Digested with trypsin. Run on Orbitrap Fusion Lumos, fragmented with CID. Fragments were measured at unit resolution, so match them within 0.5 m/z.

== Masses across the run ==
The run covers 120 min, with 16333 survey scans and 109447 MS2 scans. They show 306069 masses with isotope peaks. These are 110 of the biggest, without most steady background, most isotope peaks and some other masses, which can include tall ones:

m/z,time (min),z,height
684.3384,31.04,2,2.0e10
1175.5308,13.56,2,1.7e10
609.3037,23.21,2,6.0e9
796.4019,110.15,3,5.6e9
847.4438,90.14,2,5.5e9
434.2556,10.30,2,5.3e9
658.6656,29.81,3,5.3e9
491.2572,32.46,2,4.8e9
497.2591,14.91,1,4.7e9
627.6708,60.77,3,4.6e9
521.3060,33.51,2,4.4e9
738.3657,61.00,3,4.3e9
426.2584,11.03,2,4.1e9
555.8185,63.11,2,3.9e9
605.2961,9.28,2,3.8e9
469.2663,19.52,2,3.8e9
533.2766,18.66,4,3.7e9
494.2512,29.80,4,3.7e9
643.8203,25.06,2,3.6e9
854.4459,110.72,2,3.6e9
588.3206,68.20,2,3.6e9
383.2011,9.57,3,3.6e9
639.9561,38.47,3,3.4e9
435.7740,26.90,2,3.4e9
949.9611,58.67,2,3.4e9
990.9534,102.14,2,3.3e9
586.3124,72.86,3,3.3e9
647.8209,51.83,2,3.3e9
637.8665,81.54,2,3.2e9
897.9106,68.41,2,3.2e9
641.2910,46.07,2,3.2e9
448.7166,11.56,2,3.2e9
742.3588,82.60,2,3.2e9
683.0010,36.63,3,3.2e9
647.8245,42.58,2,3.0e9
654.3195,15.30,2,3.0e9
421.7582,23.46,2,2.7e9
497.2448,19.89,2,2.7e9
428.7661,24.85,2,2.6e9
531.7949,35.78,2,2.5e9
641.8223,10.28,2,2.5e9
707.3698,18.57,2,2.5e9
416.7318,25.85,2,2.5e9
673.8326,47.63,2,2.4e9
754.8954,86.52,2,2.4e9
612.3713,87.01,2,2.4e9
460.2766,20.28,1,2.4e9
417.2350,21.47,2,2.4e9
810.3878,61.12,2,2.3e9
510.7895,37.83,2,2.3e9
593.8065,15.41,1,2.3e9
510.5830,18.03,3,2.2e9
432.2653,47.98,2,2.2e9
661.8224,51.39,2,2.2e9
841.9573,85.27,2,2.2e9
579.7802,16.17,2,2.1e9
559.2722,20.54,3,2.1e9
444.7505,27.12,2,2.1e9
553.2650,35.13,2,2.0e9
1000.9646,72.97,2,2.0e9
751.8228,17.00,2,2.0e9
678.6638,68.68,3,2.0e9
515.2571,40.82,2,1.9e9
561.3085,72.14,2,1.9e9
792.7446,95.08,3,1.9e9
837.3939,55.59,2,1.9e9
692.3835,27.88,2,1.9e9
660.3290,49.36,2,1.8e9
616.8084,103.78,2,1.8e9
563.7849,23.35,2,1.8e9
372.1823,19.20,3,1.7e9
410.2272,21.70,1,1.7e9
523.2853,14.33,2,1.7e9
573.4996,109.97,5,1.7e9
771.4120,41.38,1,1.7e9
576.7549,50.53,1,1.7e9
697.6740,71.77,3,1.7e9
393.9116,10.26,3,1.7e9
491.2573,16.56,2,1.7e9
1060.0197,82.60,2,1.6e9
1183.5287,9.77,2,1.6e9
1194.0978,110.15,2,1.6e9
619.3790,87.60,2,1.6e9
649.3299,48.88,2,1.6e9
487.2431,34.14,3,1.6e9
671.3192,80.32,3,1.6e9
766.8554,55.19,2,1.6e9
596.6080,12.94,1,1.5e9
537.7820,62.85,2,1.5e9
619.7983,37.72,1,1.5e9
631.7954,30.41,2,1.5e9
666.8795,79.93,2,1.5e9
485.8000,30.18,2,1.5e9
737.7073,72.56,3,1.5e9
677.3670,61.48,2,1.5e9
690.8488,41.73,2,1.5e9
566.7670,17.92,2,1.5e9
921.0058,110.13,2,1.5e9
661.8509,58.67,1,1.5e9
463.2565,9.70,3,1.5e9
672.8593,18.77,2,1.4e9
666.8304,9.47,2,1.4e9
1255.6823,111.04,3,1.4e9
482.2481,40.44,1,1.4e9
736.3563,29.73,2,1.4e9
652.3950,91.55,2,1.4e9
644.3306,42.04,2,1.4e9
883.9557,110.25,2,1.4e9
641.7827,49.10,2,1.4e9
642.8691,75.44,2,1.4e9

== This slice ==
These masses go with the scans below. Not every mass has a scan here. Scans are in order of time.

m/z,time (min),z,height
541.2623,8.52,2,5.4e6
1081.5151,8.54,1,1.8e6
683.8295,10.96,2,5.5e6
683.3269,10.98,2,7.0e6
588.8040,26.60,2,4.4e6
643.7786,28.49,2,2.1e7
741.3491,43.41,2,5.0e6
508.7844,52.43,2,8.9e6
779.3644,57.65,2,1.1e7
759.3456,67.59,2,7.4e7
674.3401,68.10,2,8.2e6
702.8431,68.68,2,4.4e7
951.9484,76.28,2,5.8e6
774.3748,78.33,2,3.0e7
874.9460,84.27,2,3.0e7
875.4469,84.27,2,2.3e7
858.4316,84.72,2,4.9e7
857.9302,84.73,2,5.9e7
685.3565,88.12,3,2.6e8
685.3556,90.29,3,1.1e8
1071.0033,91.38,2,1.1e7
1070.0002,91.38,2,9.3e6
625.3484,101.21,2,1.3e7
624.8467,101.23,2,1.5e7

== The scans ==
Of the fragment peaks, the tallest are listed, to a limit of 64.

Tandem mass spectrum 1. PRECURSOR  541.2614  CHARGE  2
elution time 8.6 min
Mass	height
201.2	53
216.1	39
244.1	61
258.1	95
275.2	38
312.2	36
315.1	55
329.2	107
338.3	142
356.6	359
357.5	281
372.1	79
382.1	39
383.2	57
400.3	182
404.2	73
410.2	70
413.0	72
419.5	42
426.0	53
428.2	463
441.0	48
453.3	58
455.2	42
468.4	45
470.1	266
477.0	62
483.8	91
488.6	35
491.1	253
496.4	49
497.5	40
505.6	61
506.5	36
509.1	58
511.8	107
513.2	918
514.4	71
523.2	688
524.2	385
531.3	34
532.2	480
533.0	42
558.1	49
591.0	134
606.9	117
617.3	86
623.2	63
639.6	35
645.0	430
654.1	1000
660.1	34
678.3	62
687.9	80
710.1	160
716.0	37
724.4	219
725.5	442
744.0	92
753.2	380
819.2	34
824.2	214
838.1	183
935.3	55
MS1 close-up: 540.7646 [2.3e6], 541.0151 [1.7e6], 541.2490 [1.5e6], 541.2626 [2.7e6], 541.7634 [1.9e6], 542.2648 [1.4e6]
Suggested sequence: AGEAVYSEAGK, 99%
Peaks accounted for: 258.1: b3 or y3-17 | 329.2: b4 | 404.2: y4 | 410.2: b5-18 | 428.2: b5 | 491.1: y5 | 532.2: precursor-18(2+) | 591.0: b6 | 654.1: y6 | 660.1: b7-18 | 678.3: b7 | 753.2: y7 | 824.2: y8

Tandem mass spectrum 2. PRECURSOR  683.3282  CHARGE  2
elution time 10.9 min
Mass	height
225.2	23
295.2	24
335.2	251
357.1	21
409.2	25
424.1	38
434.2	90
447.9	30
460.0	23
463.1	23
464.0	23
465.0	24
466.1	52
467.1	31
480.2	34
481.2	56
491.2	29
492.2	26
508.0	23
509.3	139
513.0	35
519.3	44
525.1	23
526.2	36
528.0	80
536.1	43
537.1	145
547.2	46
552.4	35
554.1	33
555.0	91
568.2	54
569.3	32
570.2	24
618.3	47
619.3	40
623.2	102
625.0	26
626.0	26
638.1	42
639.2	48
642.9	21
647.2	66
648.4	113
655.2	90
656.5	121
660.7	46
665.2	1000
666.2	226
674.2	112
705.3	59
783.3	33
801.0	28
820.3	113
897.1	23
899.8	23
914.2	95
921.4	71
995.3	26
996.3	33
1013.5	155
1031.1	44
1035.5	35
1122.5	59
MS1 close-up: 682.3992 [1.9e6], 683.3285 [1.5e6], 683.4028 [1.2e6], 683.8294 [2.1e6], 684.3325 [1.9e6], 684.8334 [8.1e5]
Suggested sequence: ENSNTDSALVSTK, 99%
Peaks accounted for: 335.2: y3 | 434.2: y4 | 509.3: y10-18(2+) | 528.0: b5-18 | 547.2: y5 | 618.3: y6 | 674.2: precursor-18(2+) | 705.3: y7 | 820.3: y8 | 914.2: b9-18 | 921.4: y9 | 1035.5: y10 | 1122.5: y11

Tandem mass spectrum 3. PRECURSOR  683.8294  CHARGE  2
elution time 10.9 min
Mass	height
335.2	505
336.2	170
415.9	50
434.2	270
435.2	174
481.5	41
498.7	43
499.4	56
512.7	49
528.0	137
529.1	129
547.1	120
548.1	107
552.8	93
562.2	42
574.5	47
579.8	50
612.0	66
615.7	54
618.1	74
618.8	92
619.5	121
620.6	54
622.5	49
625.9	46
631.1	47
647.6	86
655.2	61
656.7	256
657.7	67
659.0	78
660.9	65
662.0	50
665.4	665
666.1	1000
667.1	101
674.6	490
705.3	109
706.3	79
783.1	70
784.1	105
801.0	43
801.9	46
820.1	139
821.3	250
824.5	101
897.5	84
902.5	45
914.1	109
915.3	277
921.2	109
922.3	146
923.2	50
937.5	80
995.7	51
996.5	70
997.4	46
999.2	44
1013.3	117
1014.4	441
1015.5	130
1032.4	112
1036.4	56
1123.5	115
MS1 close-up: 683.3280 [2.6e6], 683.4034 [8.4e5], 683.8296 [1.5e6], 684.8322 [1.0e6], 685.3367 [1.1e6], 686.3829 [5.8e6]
Suggested sequence: ENSNTDSALVSTK at M+1, 98%
Peaks accounted for: 335.2: y3 | 434.2: y4 | 528.0: b5-18 | 547.1: y5 | 618.8: y12(2+) | 660.9: b6 | 674.6: precursor-18(2+) | 705.3: y7 | 801.0: b8-18 | 820.1: y8 | 914.1: b9-18 | 915.3: b9-17 | 921.2: y9 | 1013.3: b10-18

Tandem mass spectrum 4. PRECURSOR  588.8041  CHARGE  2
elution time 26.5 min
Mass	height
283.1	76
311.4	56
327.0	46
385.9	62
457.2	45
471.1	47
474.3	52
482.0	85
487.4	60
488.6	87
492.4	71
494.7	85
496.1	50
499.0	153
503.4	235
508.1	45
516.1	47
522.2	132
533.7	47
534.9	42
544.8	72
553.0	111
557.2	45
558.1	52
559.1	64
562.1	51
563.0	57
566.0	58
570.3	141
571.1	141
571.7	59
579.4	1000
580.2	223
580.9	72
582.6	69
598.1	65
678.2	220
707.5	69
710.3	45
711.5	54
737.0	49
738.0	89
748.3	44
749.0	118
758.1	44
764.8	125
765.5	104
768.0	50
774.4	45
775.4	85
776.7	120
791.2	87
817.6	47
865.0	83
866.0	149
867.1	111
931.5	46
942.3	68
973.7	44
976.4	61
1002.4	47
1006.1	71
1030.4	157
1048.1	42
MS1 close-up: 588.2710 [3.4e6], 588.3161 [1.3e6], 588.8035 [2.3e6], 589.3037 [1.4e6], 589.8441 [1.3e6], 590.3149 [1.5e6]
Suggested sequence: AENALVGGGFGGK, 95%
Peaks accounted for: 471.1: a5 | 482.0: b5-17 | 488.6: y11(2+) | 499.0: b5 | 522.2: y6 | 562.1: y7-17 | 678.2: y8 | 774.4: y9-17 | 791.2: y9 | 976.4: y11 | 1030.4: b12

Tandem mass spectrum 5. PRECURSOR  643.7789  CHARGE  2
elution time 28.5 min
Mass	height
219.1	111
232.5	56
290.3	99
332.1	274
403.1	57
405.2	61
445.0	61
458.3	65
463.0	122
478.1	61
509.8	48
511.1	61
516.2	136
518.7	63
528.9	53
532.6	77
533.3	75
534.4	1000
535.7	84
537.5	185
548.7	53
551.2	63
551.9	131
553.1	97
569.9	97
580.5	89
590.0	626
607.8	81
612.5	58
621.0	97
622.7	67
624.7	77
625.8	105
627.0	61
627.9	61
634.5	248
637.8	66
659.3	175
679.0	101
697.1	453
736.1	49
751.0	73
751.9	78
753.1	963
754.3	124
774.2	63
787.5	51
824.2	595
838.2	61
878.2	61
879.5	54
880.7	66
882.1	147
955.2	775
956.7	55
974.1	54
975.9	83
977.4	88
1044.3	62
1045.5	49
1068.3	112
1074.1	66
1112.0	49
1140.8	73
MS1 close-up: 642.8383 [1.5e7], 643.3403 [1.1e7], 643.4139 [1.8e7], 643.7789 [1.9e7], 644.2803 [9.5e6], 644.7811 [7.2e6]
Suggested sequence: SMIMAYGQDDR, 99%
Peaks accounted for: 219.1: b2 | 332.1: b3 | 445.0: b4-18 | 463.0: b4 | 478.1: y8(2+) | 516.2: b5-18 or y4-17 | 534.4: y9(2+) or b5 | 590.0: y5 | 634.5: precursor-18(2+) | 679.0: b6-18 | 697.1: b6 | 753.1: y6 | 824.2: y7 | 882.1: b8 | 955.2: y8 | 1068.3: y9

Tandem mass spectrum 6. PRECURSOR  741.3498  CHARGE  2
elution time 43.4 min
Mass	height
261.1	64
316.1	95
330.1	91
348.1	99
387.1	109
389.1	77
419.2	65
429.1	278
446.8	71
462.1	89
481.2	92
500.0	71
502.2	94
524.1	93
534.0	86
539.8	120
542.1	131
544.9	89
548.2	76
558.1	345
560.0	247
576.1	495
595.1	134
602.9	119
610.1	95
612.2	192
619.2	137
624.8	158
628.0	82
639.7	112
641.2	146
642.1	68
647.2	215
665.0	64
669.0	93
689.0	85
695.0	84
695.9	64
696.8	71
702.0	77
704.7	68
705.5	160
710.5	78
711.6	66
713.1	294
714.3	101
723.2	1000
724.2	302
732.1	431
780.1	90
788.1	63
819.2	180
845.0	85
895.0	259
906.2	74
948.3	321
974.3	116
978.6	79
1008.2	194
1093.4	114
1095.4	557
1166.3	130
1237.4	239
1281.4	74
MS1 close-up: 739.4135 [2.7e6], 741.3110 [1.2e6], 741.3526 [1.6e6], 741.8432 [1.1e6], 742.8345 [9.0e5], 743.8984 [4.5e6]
Suggested sequence: MIAAFENENSDIK, 99%
Peaks accounted for: 316.1: b3 | 387.1: b4 | 462.1: y4 | 534.0: b5 | 548.2: y9(2+) | 576.1: y5 | 619.2: y11(2+) | 732.1: precursor-18(2+) | 819.2: y7 | 906.2: b8 | 948.3: y8 | 1095.4: y9 | 1166.3: y10 | 1237.4: y11

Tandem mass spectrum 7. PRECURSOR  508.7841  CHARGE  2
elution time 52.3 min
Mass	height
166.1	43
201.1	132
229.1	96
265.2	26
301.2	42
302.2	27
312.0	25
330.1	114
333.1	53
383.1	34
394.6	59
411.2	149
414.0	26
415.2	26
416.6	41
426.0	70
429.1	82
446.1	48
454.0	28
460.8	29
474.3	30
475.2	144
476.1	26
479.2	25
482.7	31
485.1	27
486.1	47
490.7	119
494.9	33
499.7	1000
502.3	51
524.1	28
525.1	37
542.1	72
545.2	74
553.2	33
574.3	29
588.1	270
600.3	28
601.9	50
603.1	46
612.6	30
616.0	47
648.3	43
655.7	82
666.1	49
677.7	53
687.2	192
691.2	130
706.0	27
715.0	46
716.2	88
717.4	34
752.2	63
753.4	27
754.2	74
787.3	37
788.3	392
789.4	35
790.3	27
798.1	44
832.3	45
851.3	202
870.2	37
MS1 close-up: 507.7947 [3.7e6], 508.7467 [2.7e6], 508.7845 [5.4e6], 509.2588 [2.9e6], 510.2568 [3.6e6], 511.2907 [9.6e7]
Suggested sequence: DLTVLDNVK, 80%; or none of these, 20%
Peaks accounted for: 201.1: a2 | 312.0: b3-18 | 330.1: b3 | 411.2: b4-18 | 429.1: b4 | 475.2: y4 | 476.1: y4 13C | 499.7: precursor-18(2+) | 524.1: b5-18 | 542.1: b5 | 588.1: y5 | 687.2: y6 | 754.2: b7-17 | 788.3: y7 | 789.4: y7 13C | 870.2: b8

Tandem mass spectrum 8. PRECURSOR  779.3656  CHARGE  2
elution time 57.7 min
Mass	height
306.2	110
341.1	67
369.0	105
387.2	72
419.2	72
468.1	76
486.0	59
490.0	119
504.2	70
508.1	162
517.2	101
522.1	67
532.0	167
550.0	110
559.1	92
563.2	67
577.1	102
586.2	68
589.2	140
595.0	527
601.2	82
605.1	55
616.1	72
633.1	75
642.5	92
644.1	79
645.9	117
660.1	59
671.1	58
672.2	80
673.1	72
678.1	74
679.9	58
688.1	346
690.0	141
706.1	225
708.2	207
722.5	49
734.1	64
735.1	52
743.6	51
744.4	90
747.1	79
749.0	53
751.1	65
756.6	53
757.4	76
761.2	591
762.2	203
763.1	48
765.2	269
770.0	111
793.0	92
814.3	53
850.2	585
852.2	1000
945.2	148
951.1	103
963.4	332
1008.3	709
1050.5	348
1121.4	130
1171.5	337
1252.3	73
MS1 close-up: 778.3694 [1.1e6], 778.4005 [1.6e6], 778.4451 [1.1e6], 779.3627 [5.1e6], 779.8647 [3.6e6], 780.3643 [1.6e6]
Suggested sequence: ESGLYGVSGISSDMR, 99%
Peaks accounted for: 369.0: b4-18 | 387.2: b4 | 490.0: y4-18 | 508.1: y4 | 522.1: a5 | 532.0: b5-18 | 550.0: b5 | 577.1: y5-18 or y11-18(2+) | 586.2: y11(2+) | 589.2: b6-18 | 595.0: y5 | 688.1: b7-18 | 706.1: b7 | 708.2: y6 | 747.1: y7-18 | 765.2: y7 | 770.0: precursor-18(2+) | 850.2: b9 | 852.2: y8 | 945.2: b10-18 | 963.4: b10 | 1008.3: y10 | 1050.5: b11 | 1171.5: y11 | 1252.3: b13

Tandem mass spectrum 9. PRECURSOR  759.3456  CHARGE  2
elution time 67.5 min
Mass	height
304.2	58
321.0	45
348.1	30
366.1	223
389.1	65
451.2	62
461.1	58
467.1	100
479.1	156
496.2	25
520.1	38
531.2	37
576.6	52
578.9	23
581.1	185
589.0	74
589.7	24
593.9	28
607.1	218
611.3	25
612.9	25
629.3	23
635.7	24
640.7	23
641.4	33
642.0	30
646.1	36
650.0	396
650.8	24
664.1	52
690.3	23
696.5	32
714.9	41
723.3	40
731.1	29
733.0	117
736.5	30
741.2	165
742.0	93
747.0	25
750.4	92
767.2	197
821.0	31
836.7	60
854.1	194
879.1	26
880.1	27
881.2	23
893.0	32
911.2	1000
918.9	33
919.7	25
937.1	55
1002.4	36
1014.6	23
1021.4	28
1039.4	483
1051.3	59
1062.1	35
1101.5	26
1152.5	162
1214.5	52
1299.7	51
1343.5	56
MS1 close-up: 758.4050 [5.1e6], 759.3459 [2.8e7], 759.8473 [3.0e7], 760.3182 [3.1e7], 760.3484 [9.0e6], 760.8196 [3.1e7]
Suggested sequence: SMFLQGSWNYER, 99%
Peaks accounted for: 304.2: y2 | 348.1: b3-18 | 366.1: b3 | 451.2: a4 | 461.1: b4-18 | 467.1: y3 | 479.1: b4 | 520.1: y8(2+) | 581.1: y4 | 589.0: b5-18 | 607.1: b5 | 646.1: b6-18 | 650.0: y10(2+) | 664.1: b6 | 750.4: precursor-18(2+) | 767.2: y5 | 854.1: y6 | 911.2: y7 | 1021.4: y8-18 | 1039.4: y8 | 1051.3: b9 | 1152.5: y9 | 1214.5: b10 | 1343.5: b11

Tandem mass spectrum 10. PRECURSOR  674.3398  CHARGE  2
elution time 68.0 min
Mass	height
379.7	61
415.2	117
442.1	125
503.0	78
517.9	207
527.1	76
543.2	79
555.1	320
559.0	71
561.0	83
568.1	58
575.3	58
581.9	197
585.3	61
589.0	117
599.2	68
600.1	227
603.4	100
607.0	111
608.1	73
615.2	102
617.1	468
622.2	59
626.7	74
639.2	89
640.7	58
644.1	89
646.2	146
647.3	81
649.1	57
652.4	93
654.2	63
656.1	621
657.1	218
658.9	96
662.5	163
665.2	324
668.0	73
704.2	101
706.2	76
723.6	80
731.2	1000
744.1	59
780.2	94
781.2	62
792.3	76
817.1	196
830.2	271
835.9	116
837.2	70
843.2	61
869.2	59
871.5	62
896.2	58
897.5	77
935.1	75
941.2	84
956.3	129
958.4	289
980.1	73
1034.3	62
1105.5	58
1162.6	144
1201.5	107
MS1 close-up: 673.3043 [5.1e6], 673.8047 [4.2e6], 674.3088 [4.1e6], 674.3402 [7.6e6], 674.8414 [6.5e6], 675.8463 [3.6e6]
Suggested sequence: NAGFQVPEINMK, 99%
Peaks accounted for: 517.9: b5 | 581.9: y10(2+) | 599.2: b6-18 | 600.1: b6-17 | 617.1: b6 or y11(2+) | 665.2: precursor-18(2+) | 731.2: y6 | 830.2: y7 | 843.2: b8 | 941.2: y8-17 | 956.3: b9 | 958.4: y8 | 1105.5: y9 | 1162.6: y10 | 1201.5: b11

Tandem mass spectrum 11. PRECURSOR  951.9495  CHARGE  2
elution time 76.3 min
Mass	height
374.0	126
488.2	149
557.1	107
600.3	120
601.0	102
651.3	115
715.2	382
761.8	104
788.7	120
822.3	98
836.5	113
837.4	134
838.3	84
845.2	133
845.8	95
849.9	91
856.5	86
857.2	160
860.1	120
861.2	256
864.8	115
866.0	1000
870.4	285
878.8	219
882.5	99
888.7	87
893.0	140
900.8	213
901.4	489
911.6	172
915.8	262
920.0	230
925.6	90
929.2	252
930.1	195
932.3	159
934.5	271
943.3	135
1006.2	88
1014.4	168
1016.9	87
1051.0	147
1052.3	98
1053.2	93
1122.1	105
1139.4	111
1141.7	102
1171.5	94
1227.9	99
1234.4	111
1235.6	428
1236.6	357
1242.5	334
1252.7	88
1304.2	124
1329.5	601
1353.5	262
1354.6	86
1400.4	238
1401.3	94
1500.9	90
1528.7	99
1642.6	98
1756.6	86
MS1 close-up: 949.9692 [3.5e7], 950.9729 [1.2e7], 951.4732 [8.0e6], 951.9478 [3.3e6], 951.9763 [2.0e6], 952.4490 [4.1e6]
Suggested sequence: YPNQASC[Nethylmaleimide]IWNLNAQR, 99%
Peaks accounted for: 374.0: y3 | 488.2: y4 | 557.1: b5-17 | 715.2: y6 | 870.4: y14(2+) | 901.4: y7 | 1014.4: y8 | 1171.5: b9-17 | 1242.5: y9 | 1329.5: y10 | 1400.4: y11 | 1401.3: y11 13C | 1528.7: y12 | 1642.6: y13

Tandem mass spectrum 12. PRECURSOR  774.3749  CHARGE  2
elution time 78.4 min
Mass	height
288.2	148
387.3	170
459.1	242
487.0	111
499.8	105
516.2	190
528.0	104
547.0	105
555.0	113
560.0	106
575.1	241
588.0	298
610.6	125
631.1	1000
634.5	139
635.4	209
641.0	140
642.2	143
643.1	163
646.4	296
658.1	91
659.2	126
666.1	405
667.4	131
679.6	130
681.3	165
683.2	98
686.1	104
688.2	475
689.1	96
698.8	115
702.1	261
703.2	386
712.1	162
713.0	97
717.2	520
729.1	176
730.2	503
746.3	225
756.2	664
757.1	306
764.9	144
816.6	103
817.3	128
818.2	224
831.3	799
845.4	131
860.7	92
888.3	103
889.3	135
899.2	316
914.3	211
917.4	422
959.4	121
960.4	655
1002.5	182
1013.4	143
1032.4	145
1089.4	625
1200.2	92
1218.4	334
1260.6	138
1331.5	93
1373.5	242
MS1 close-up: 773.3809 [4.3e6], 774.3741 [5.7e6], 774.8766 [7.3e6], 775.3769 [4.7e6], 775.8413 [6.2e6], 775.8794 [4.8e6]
Suggested sequence: TDLEEETVDEVIR, 99%
Peaks accounted for: 288.2: y2 | 459.1: b4 | 516.2: y4 | 560.0: a5 | 588.0: b5 | 631.1: y5 | 666.1: y11(2+) | 717.2: b6 | 730.2: y6 | 818.2: b7 | 831.3: y7 | 889.3: a8 | 917.4: b8 | 960.4: y8 | 1032.4: b9 | 1089.4: y9 | 1218.4: y10 | 1260.6: b11 | 1331.5: y11 | 1373.5: b12

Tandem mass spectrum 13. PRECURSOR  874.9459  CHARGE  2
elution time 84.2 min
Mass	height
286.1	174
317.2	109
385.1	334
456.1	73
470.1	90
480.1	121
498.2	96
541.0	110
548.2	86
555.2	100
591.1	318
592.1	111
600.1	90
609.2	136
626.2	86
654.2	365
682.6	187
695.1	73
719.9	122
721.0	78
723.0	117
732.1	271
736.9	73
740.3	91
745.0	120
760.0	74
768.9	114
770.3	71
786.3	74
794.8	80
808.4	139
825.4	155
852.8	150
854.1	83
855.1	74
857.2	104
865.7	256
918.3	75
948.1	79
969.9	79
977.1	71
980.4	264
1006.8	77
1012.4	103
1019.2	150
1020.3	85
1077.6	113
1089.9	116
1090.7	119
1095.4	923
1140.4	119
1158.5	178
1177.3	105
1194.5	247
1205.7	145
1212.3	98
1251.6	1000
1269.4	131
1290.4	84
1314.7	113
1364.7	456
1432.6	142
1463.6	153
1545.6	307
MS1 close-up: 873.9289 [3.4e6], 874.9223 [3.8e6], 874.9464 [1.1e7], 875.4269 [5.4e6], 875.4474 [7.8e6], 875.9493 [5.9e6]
Suggested sequence: VWVIGVDQDQEYLGK, 99%
Peaks accounted for: 286.1: b2 | 317.2: y3 | 385.1: b3 | 470.1: a4 | 480.1: y4 or b4-18 | 498.2: b4 | 548.2: y9(2+) | 555.2: b5 | 609.2: y5 | 626.2: a6 or y11(2+) | 654.2: b6 | 825.4: y14(2+) | 865.7: precursor-18(2+) | 980.4: y8 | 1012.4: b9 | 1095.4: y9 | 1140.4: b10 | 1194.5: y10 | 1251.6: y11 | 1269.4: b11 | 1364.7: y12 | 1432.6: b12 | 1463.6: y13 | 1545.6: b13

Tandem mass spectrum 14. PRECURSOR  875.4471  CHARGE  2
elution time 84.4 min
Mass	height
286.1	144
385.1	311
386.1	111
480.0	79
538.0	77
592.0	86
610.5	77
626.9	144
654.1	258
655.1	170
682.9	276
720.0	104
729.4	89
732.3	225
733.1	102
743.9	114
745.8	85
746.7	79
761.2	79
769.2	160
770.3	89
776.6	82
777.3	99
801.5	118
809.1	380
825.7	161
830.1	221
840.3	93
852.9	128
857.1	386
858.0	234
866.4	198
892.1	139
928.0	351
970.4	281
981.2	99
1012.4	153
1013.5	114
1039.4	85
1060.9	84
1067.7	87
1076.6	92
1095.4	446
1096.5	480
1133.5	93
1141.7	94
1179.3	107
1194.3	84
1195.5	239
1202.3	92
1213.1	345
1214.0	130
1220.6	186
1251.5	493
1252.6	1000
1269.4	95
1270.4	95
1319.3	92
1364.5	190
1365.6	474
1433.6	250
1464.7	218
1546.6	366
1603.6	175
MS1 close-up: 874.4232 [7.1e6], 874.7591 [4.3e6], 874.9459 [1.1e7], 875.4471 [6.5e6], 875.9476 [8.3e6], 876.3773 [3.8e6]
Suggested sequence: VWVIGVDQ[Deamidated]DQEYLGK, 30%; or VWVIGVDQDQ[Deamidated]EYLGK, 30%; or VWVIGVDQDQEYLGK at M+1, 30%
Either deamidation, or the instrument picked a heavier isotope.
Peaks accounted for (top candidate): 286.1: b2 | 385.1: b3 | 386.1: b3 13C | 626.9: y11(2+) | 866.4: precursor-18(2+) | 1096.5: y9 | 1195.5: y10 | 1252.6: y11 | 1365.6: y12 | 1433.6: b12 | 1464.7: y13 | 1546.6: b13 | 1603.6: b14

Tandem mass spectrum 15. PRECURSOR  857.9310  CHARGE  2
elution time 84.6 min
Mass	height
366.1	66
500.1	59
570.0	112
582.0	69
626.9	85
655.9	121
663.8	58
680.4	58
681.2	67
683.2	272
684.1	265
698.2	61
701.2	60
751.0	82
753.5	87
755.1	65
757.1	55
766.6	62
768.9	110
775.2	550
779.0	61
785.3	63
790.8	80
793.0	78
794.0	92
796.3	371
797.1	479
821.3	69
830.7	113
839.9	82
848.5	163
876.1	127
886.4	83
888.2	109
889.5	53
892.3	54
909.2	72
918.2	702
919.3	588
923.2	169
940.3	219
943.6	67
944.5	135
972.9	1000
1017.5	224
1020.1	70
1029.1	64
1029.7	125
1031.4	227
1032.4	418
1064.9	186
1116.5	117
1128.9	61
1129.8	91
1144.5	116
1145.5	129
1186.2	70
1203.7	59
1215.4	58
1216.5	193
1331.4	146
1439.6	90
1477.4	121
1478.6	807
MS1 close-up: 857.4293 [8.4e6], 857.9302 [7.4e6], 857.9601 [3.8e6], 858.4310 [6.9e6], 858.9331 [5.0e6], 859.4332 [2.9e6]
Suggested sequence: HVFDAIIPAEMVDEK at M+1, 70%; or none of these, 30%
Peaks accounted for: 366.1: b3-18 | 570.0: b5 | 683.2: b6 | 796.3: b7 | 821.3: y7 | 848.5: precursor-18(2+) | 918.2: y8 | 1031.4: y9 | 1144.5: y10 | 1215.4: y11 | 1477.4: y13

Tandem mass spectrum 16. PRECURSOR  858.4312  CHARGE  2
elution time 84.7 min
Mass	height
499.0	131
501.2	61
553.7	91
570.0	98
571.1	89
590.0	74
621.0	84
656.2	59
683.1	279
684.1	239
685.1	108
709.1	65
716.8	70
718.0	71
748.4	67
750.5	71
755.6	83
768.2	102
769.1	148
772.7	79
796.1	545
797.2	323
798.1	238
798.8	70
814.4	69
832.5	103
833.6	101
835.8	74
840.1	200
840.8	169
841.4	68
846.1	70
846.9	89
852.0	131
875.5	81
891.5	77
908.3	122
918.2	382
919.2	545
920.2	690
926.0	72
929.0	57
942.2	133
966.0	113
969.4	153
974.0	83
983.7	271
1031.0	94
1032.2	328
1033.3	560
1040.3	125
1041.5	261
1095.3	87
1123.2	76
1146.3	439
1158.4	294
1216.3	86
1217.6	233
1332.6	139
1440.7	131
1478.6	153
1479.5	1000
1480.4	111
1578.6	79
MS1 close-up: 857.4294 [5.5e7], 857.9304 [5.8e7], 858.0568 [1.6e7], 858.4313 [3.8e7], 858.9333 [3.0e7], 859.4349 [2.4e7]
Suggested sequence: HVFDAIIPAEMVDEK at M+2, 40%; or PFYM[Oxidation]SRKNTVEATR, 10%; or none of these, 50%
More than one peptide fits the precursor and some of the fragments.
Peaks accounted for (top candidate): 499.0: b4 | 570.0: b5 | 621.0: y5 | 683.1: b6 | 768.2: a7 | 796.1: b7 | 797.2: b7 13C | 918.2: y8

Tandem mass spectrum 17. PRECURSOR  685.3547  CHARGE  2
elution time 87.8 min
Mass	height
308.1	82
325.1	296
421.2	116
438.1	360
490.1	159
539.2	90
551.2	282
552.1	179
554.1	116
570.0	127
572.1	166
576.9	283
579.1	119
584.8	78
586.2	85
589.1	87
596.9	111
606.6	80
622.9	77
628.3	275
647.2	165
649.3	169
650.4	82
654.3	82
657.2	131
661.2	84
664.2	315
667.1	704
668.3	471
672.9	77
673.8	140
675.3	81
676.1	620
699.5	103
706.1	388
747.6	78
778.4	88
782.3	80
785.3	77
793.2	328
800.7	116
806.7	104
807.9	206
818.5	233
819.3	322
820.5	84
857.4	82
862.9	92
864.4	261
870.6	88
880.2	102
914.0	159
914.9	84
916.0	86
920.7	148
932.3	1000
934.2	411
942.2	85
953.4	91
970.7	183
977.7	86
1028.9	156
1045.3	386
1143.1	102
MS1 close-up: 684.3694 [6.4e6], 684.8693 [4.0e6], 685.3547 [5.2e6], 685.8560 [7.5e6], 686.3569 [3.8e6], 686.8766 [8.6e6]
Suggested sequence: NPLIILESC[Nethylmaleimide]DK, 99%
Peaks accounted for: 325.1: b3 | 438.1: b4 | 490.1: y3 | 551.2: b5 | 576.9: y4 | 628.3: y10(2+) | 647.2: b6-17 | 664.2: b6 | 676.1: precursor-18(2+) | 706.1: y5 | 793.2: b7 | 819.3: y6 | 880.2: b8 | 932.3: y7 | 1045.3: y8

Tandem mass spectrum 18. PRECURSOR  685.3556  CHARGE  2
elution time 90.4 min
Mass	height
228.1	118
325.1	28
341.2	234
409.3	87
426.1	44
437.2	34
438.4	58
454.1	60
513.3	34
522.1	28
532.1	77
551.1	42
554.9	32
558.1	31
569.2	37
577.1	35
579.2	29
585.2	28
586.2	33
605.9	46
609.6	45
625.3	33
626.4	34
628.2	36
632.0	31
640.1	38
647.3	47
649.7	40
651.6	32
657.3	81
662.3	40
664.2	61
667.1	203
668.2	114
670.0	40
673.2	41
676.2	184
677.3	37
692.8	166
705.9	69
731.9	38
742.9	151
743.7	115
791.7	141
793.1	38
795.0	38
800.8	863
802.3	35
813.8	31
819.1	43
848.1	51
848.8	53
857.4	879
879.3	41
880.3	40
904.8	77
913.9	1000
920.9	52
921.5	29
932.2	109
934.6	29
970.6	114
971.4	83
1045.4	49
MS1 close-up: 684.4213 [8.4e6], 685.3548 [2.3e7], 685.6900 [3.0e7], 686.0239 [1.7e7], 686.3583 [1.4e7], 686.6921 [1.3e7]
The same precursor as scan 17, but 3 min later. The peaks in common include scan 17's b3, b5, b6, y4, y6, y7 and y8.
Suggested sequence: NPLIILESC[Nethylmaleimide]DK, 90%
Peaks accounted for: 325.1: b3 | 551.1: b5 | 577.1: y4 | 647.3: b6-17 | 664.2: b6 | 676.2: precursor-18(2+) | 819.1: y6 | 932.2: y7 | 1045.4: y8

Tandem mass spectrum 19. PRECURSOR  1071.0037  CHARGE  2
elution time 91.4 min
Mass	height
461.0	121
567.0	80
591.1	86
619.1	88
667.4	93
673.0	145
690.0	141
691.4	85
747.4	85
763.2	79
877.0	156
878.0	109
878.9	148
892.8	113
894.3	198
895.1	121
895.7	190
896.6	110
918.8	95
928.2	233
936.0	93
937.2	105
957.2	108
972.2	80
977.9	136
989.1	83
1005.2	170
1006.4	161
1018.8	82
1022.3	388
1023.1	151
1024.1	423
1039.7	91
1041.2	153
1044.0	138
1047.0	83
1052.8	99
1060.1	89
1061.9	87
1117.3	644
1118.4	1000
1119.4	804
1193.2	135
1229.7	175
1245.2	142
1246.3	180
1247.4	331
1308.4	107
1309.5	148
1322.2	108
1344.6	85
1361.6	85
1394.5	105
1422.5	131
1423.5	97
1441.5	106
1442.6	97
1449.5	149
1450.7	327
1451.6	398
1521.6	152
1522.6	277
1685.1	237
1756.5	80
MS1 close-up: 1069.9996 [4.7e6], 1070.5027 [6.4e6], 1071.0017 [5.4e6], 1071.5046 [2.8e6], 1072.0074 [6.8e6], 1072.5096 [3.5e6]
Suggested sequence: NIDIYAGFQPQNGMEWQK at M+2, 85%; or none of these, 15%
Peaks accounted for: 461.0: y3 | 591.1: a5 | 619.1: b5 | 894.3: b8 | 1005.2: b9-17 | 1022.3: b9 | 1023.1: b9 13C | 1117.3: y9 | 1247.4: b11 | 1361.6: b12 | 1449.5: y12 | 1521.6: a14

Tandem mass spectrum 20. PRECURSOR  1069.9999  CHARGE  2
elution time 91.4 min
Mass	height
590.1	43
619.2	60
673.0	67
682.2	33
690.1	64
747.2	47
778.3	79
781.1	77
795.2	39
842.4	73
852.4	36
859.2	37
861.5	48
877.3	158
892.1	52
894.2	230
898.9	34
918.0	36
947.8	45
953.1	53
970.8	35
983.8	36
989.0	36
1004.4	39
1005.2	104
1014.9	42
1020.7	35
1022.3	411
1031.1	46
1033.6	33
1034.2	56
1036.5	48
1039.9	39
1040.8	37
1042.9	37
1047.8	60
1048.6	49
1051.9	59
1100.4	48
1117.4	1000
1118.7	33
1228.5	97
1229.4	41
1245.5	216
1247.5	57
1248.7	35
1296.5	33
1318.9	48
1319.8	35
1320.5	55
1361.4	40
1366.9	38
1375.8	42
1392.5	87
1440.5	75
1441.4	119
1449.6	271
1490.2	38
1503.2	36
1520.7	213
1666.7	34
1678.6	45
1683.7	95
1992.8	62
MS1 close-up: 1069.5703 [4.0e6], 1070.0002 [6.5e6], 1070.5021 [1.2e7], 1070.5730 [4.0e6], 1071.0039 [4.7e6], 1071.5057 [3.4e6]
Suggested sequence: NIDIYAGFQPQNGMEWQK, 99%
Peaks accounted for: 590.1: y4 | 619.2: b5 | 747.2: b7 | 778.3: y6 | 842.4: y14(2+) | 877.3: b8-17 | 894.2: b8 | 898.9: y15(2+) | 1004.4: b9-18 | 1005.2: b9-17 | 1022.3: b9 | 1100.4: y9-17 | 1117.4: y9 | 1228.5: y10-17 | 1245.5: y10 | 1247.5: b11 | 1248.7: b11 13C | 1361.4: b12 | 1392.5: y11 | 1449.6: y12 | 1520.7: y13 | 1666.7: y14-17 | 1678.6: b15 | 1683.7: y14 | 1992.8: b17

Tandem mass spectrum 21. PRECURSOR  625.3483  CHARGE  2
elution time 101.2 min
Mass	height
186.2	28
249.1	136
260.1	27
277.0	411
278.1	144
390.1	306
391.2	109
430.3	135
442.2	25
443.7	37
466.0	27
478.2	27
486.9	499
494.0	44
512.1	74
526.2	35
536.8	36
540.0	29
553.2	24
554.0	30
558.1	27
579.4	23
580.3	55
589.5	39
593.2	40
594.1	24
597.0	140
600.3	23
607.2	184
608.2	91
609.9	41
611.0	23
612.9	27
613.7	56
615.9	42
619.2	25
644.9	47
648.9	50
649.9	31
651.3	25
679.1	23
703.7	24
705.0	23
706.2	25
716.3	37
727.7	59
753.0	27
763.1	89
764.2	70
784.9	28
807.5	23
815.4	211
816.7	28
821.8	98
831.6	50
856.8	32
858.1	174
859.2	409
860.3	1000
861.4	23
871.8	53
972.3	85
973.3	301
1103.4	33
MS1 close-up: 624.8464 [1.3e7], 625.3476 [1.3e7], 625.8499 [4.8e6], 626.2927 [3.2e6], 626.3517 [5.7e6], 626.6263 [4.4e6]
Suggested sequence: FELPIYPELK at M+1, 95%
Peaks accounted for: 249.1: a2 | 260.1: y2 | 277.0: b2 | 390.1: b3 | 391.2: b3 13C | 430.3: y7(2+) | 486.9: b4 | 763.1: b6 | 859.2: y7 | 860.3: b7 | 861.4: b7 13C | 972.3: y8

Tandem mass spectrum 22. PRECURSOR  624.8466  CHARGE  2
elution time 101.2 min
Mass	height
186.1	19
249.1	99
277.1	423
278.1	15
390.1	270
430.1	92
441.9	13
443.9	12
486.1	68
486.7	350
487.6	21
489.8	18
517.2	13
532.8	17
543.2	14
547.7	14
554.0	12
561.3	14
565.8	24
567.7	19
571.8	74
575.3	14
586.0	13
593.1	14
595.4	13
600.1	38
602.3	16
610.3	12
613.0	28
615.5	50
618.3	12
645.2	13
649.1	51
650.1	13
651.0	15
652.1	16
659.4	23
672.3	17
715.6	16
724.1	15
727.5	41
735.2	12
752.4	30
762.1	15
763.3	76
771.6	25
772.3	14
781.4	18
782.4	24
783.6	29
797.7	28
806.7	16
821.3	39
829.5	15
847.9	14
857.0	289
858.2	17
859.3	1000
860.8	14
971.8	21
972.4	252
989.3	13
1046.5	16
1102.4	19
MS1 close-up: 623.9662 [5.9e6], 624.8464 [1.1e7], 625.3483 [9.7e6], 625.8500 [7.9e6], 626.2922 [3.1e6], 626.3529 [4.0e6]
Suggested sequence: FELPIYPELK, 99%
Peaks accounted for: 249.1: a2 | 277.1: b2 | 390.1: b3 | 430.1: y7(2+) | 486.1: y4 | 486.7: y8(2+) | 600.1: b5 | 649.1: y5 | 650.1: y5 13C | 763.3: b6 | 859.3: y7 | 972.4: y8

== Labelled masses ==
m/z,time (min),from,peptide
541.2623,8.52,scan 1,AGEAVYSEAGK
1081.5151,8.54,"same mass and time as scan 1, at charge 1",AGEAVYSEAGK
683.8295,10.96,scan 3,ENSNTDSALVSTK at M+1
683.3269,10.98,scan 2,ENSNTDSALVSTK
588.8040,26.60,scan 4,AENALVGGGFGGK
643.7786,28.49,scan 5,SMIMAYGQDDR
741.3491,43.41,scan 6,MIAAFENENSDIK
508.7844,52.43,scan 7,DLTVLDNVK (uncertain)
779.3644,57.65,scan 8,ESGLYGVSGISSDMR
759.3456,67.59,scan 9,SMFLQGSWNYER
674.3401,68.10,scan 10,NAGFQVPEINMK
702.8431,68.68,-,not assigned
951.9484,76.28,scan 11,YPNQASC[Nethylmaleimide]IWNLNAQR
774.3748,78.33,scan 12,TDLEEETVDEVIR
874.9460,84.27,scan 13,VWVIGVDQDQEYLGK
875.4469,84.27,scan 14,VWVIGVDQ[Deamidated]DQEYLGK (uncertain)
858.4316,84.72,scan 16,HVFDAIIPAEMVDEK at M+2 (only a guess)
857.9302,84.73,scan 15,HVFDAIIPAEMVDEK at M+1 (uncertain)
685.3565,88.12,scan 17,NPLIILESC[Nethylmaleimide]DK
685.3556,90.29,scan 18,NPLIILESC[Nethylmaleimide]DK
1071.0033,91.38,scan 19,NIDIYAGFQPQNGMEWQK at M+2
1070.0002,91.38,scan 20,NIDIYAGFQPQNGMEWQK
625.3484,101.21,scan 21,FELPIYPELK at M+1
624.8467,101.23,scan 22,FELPIYPELK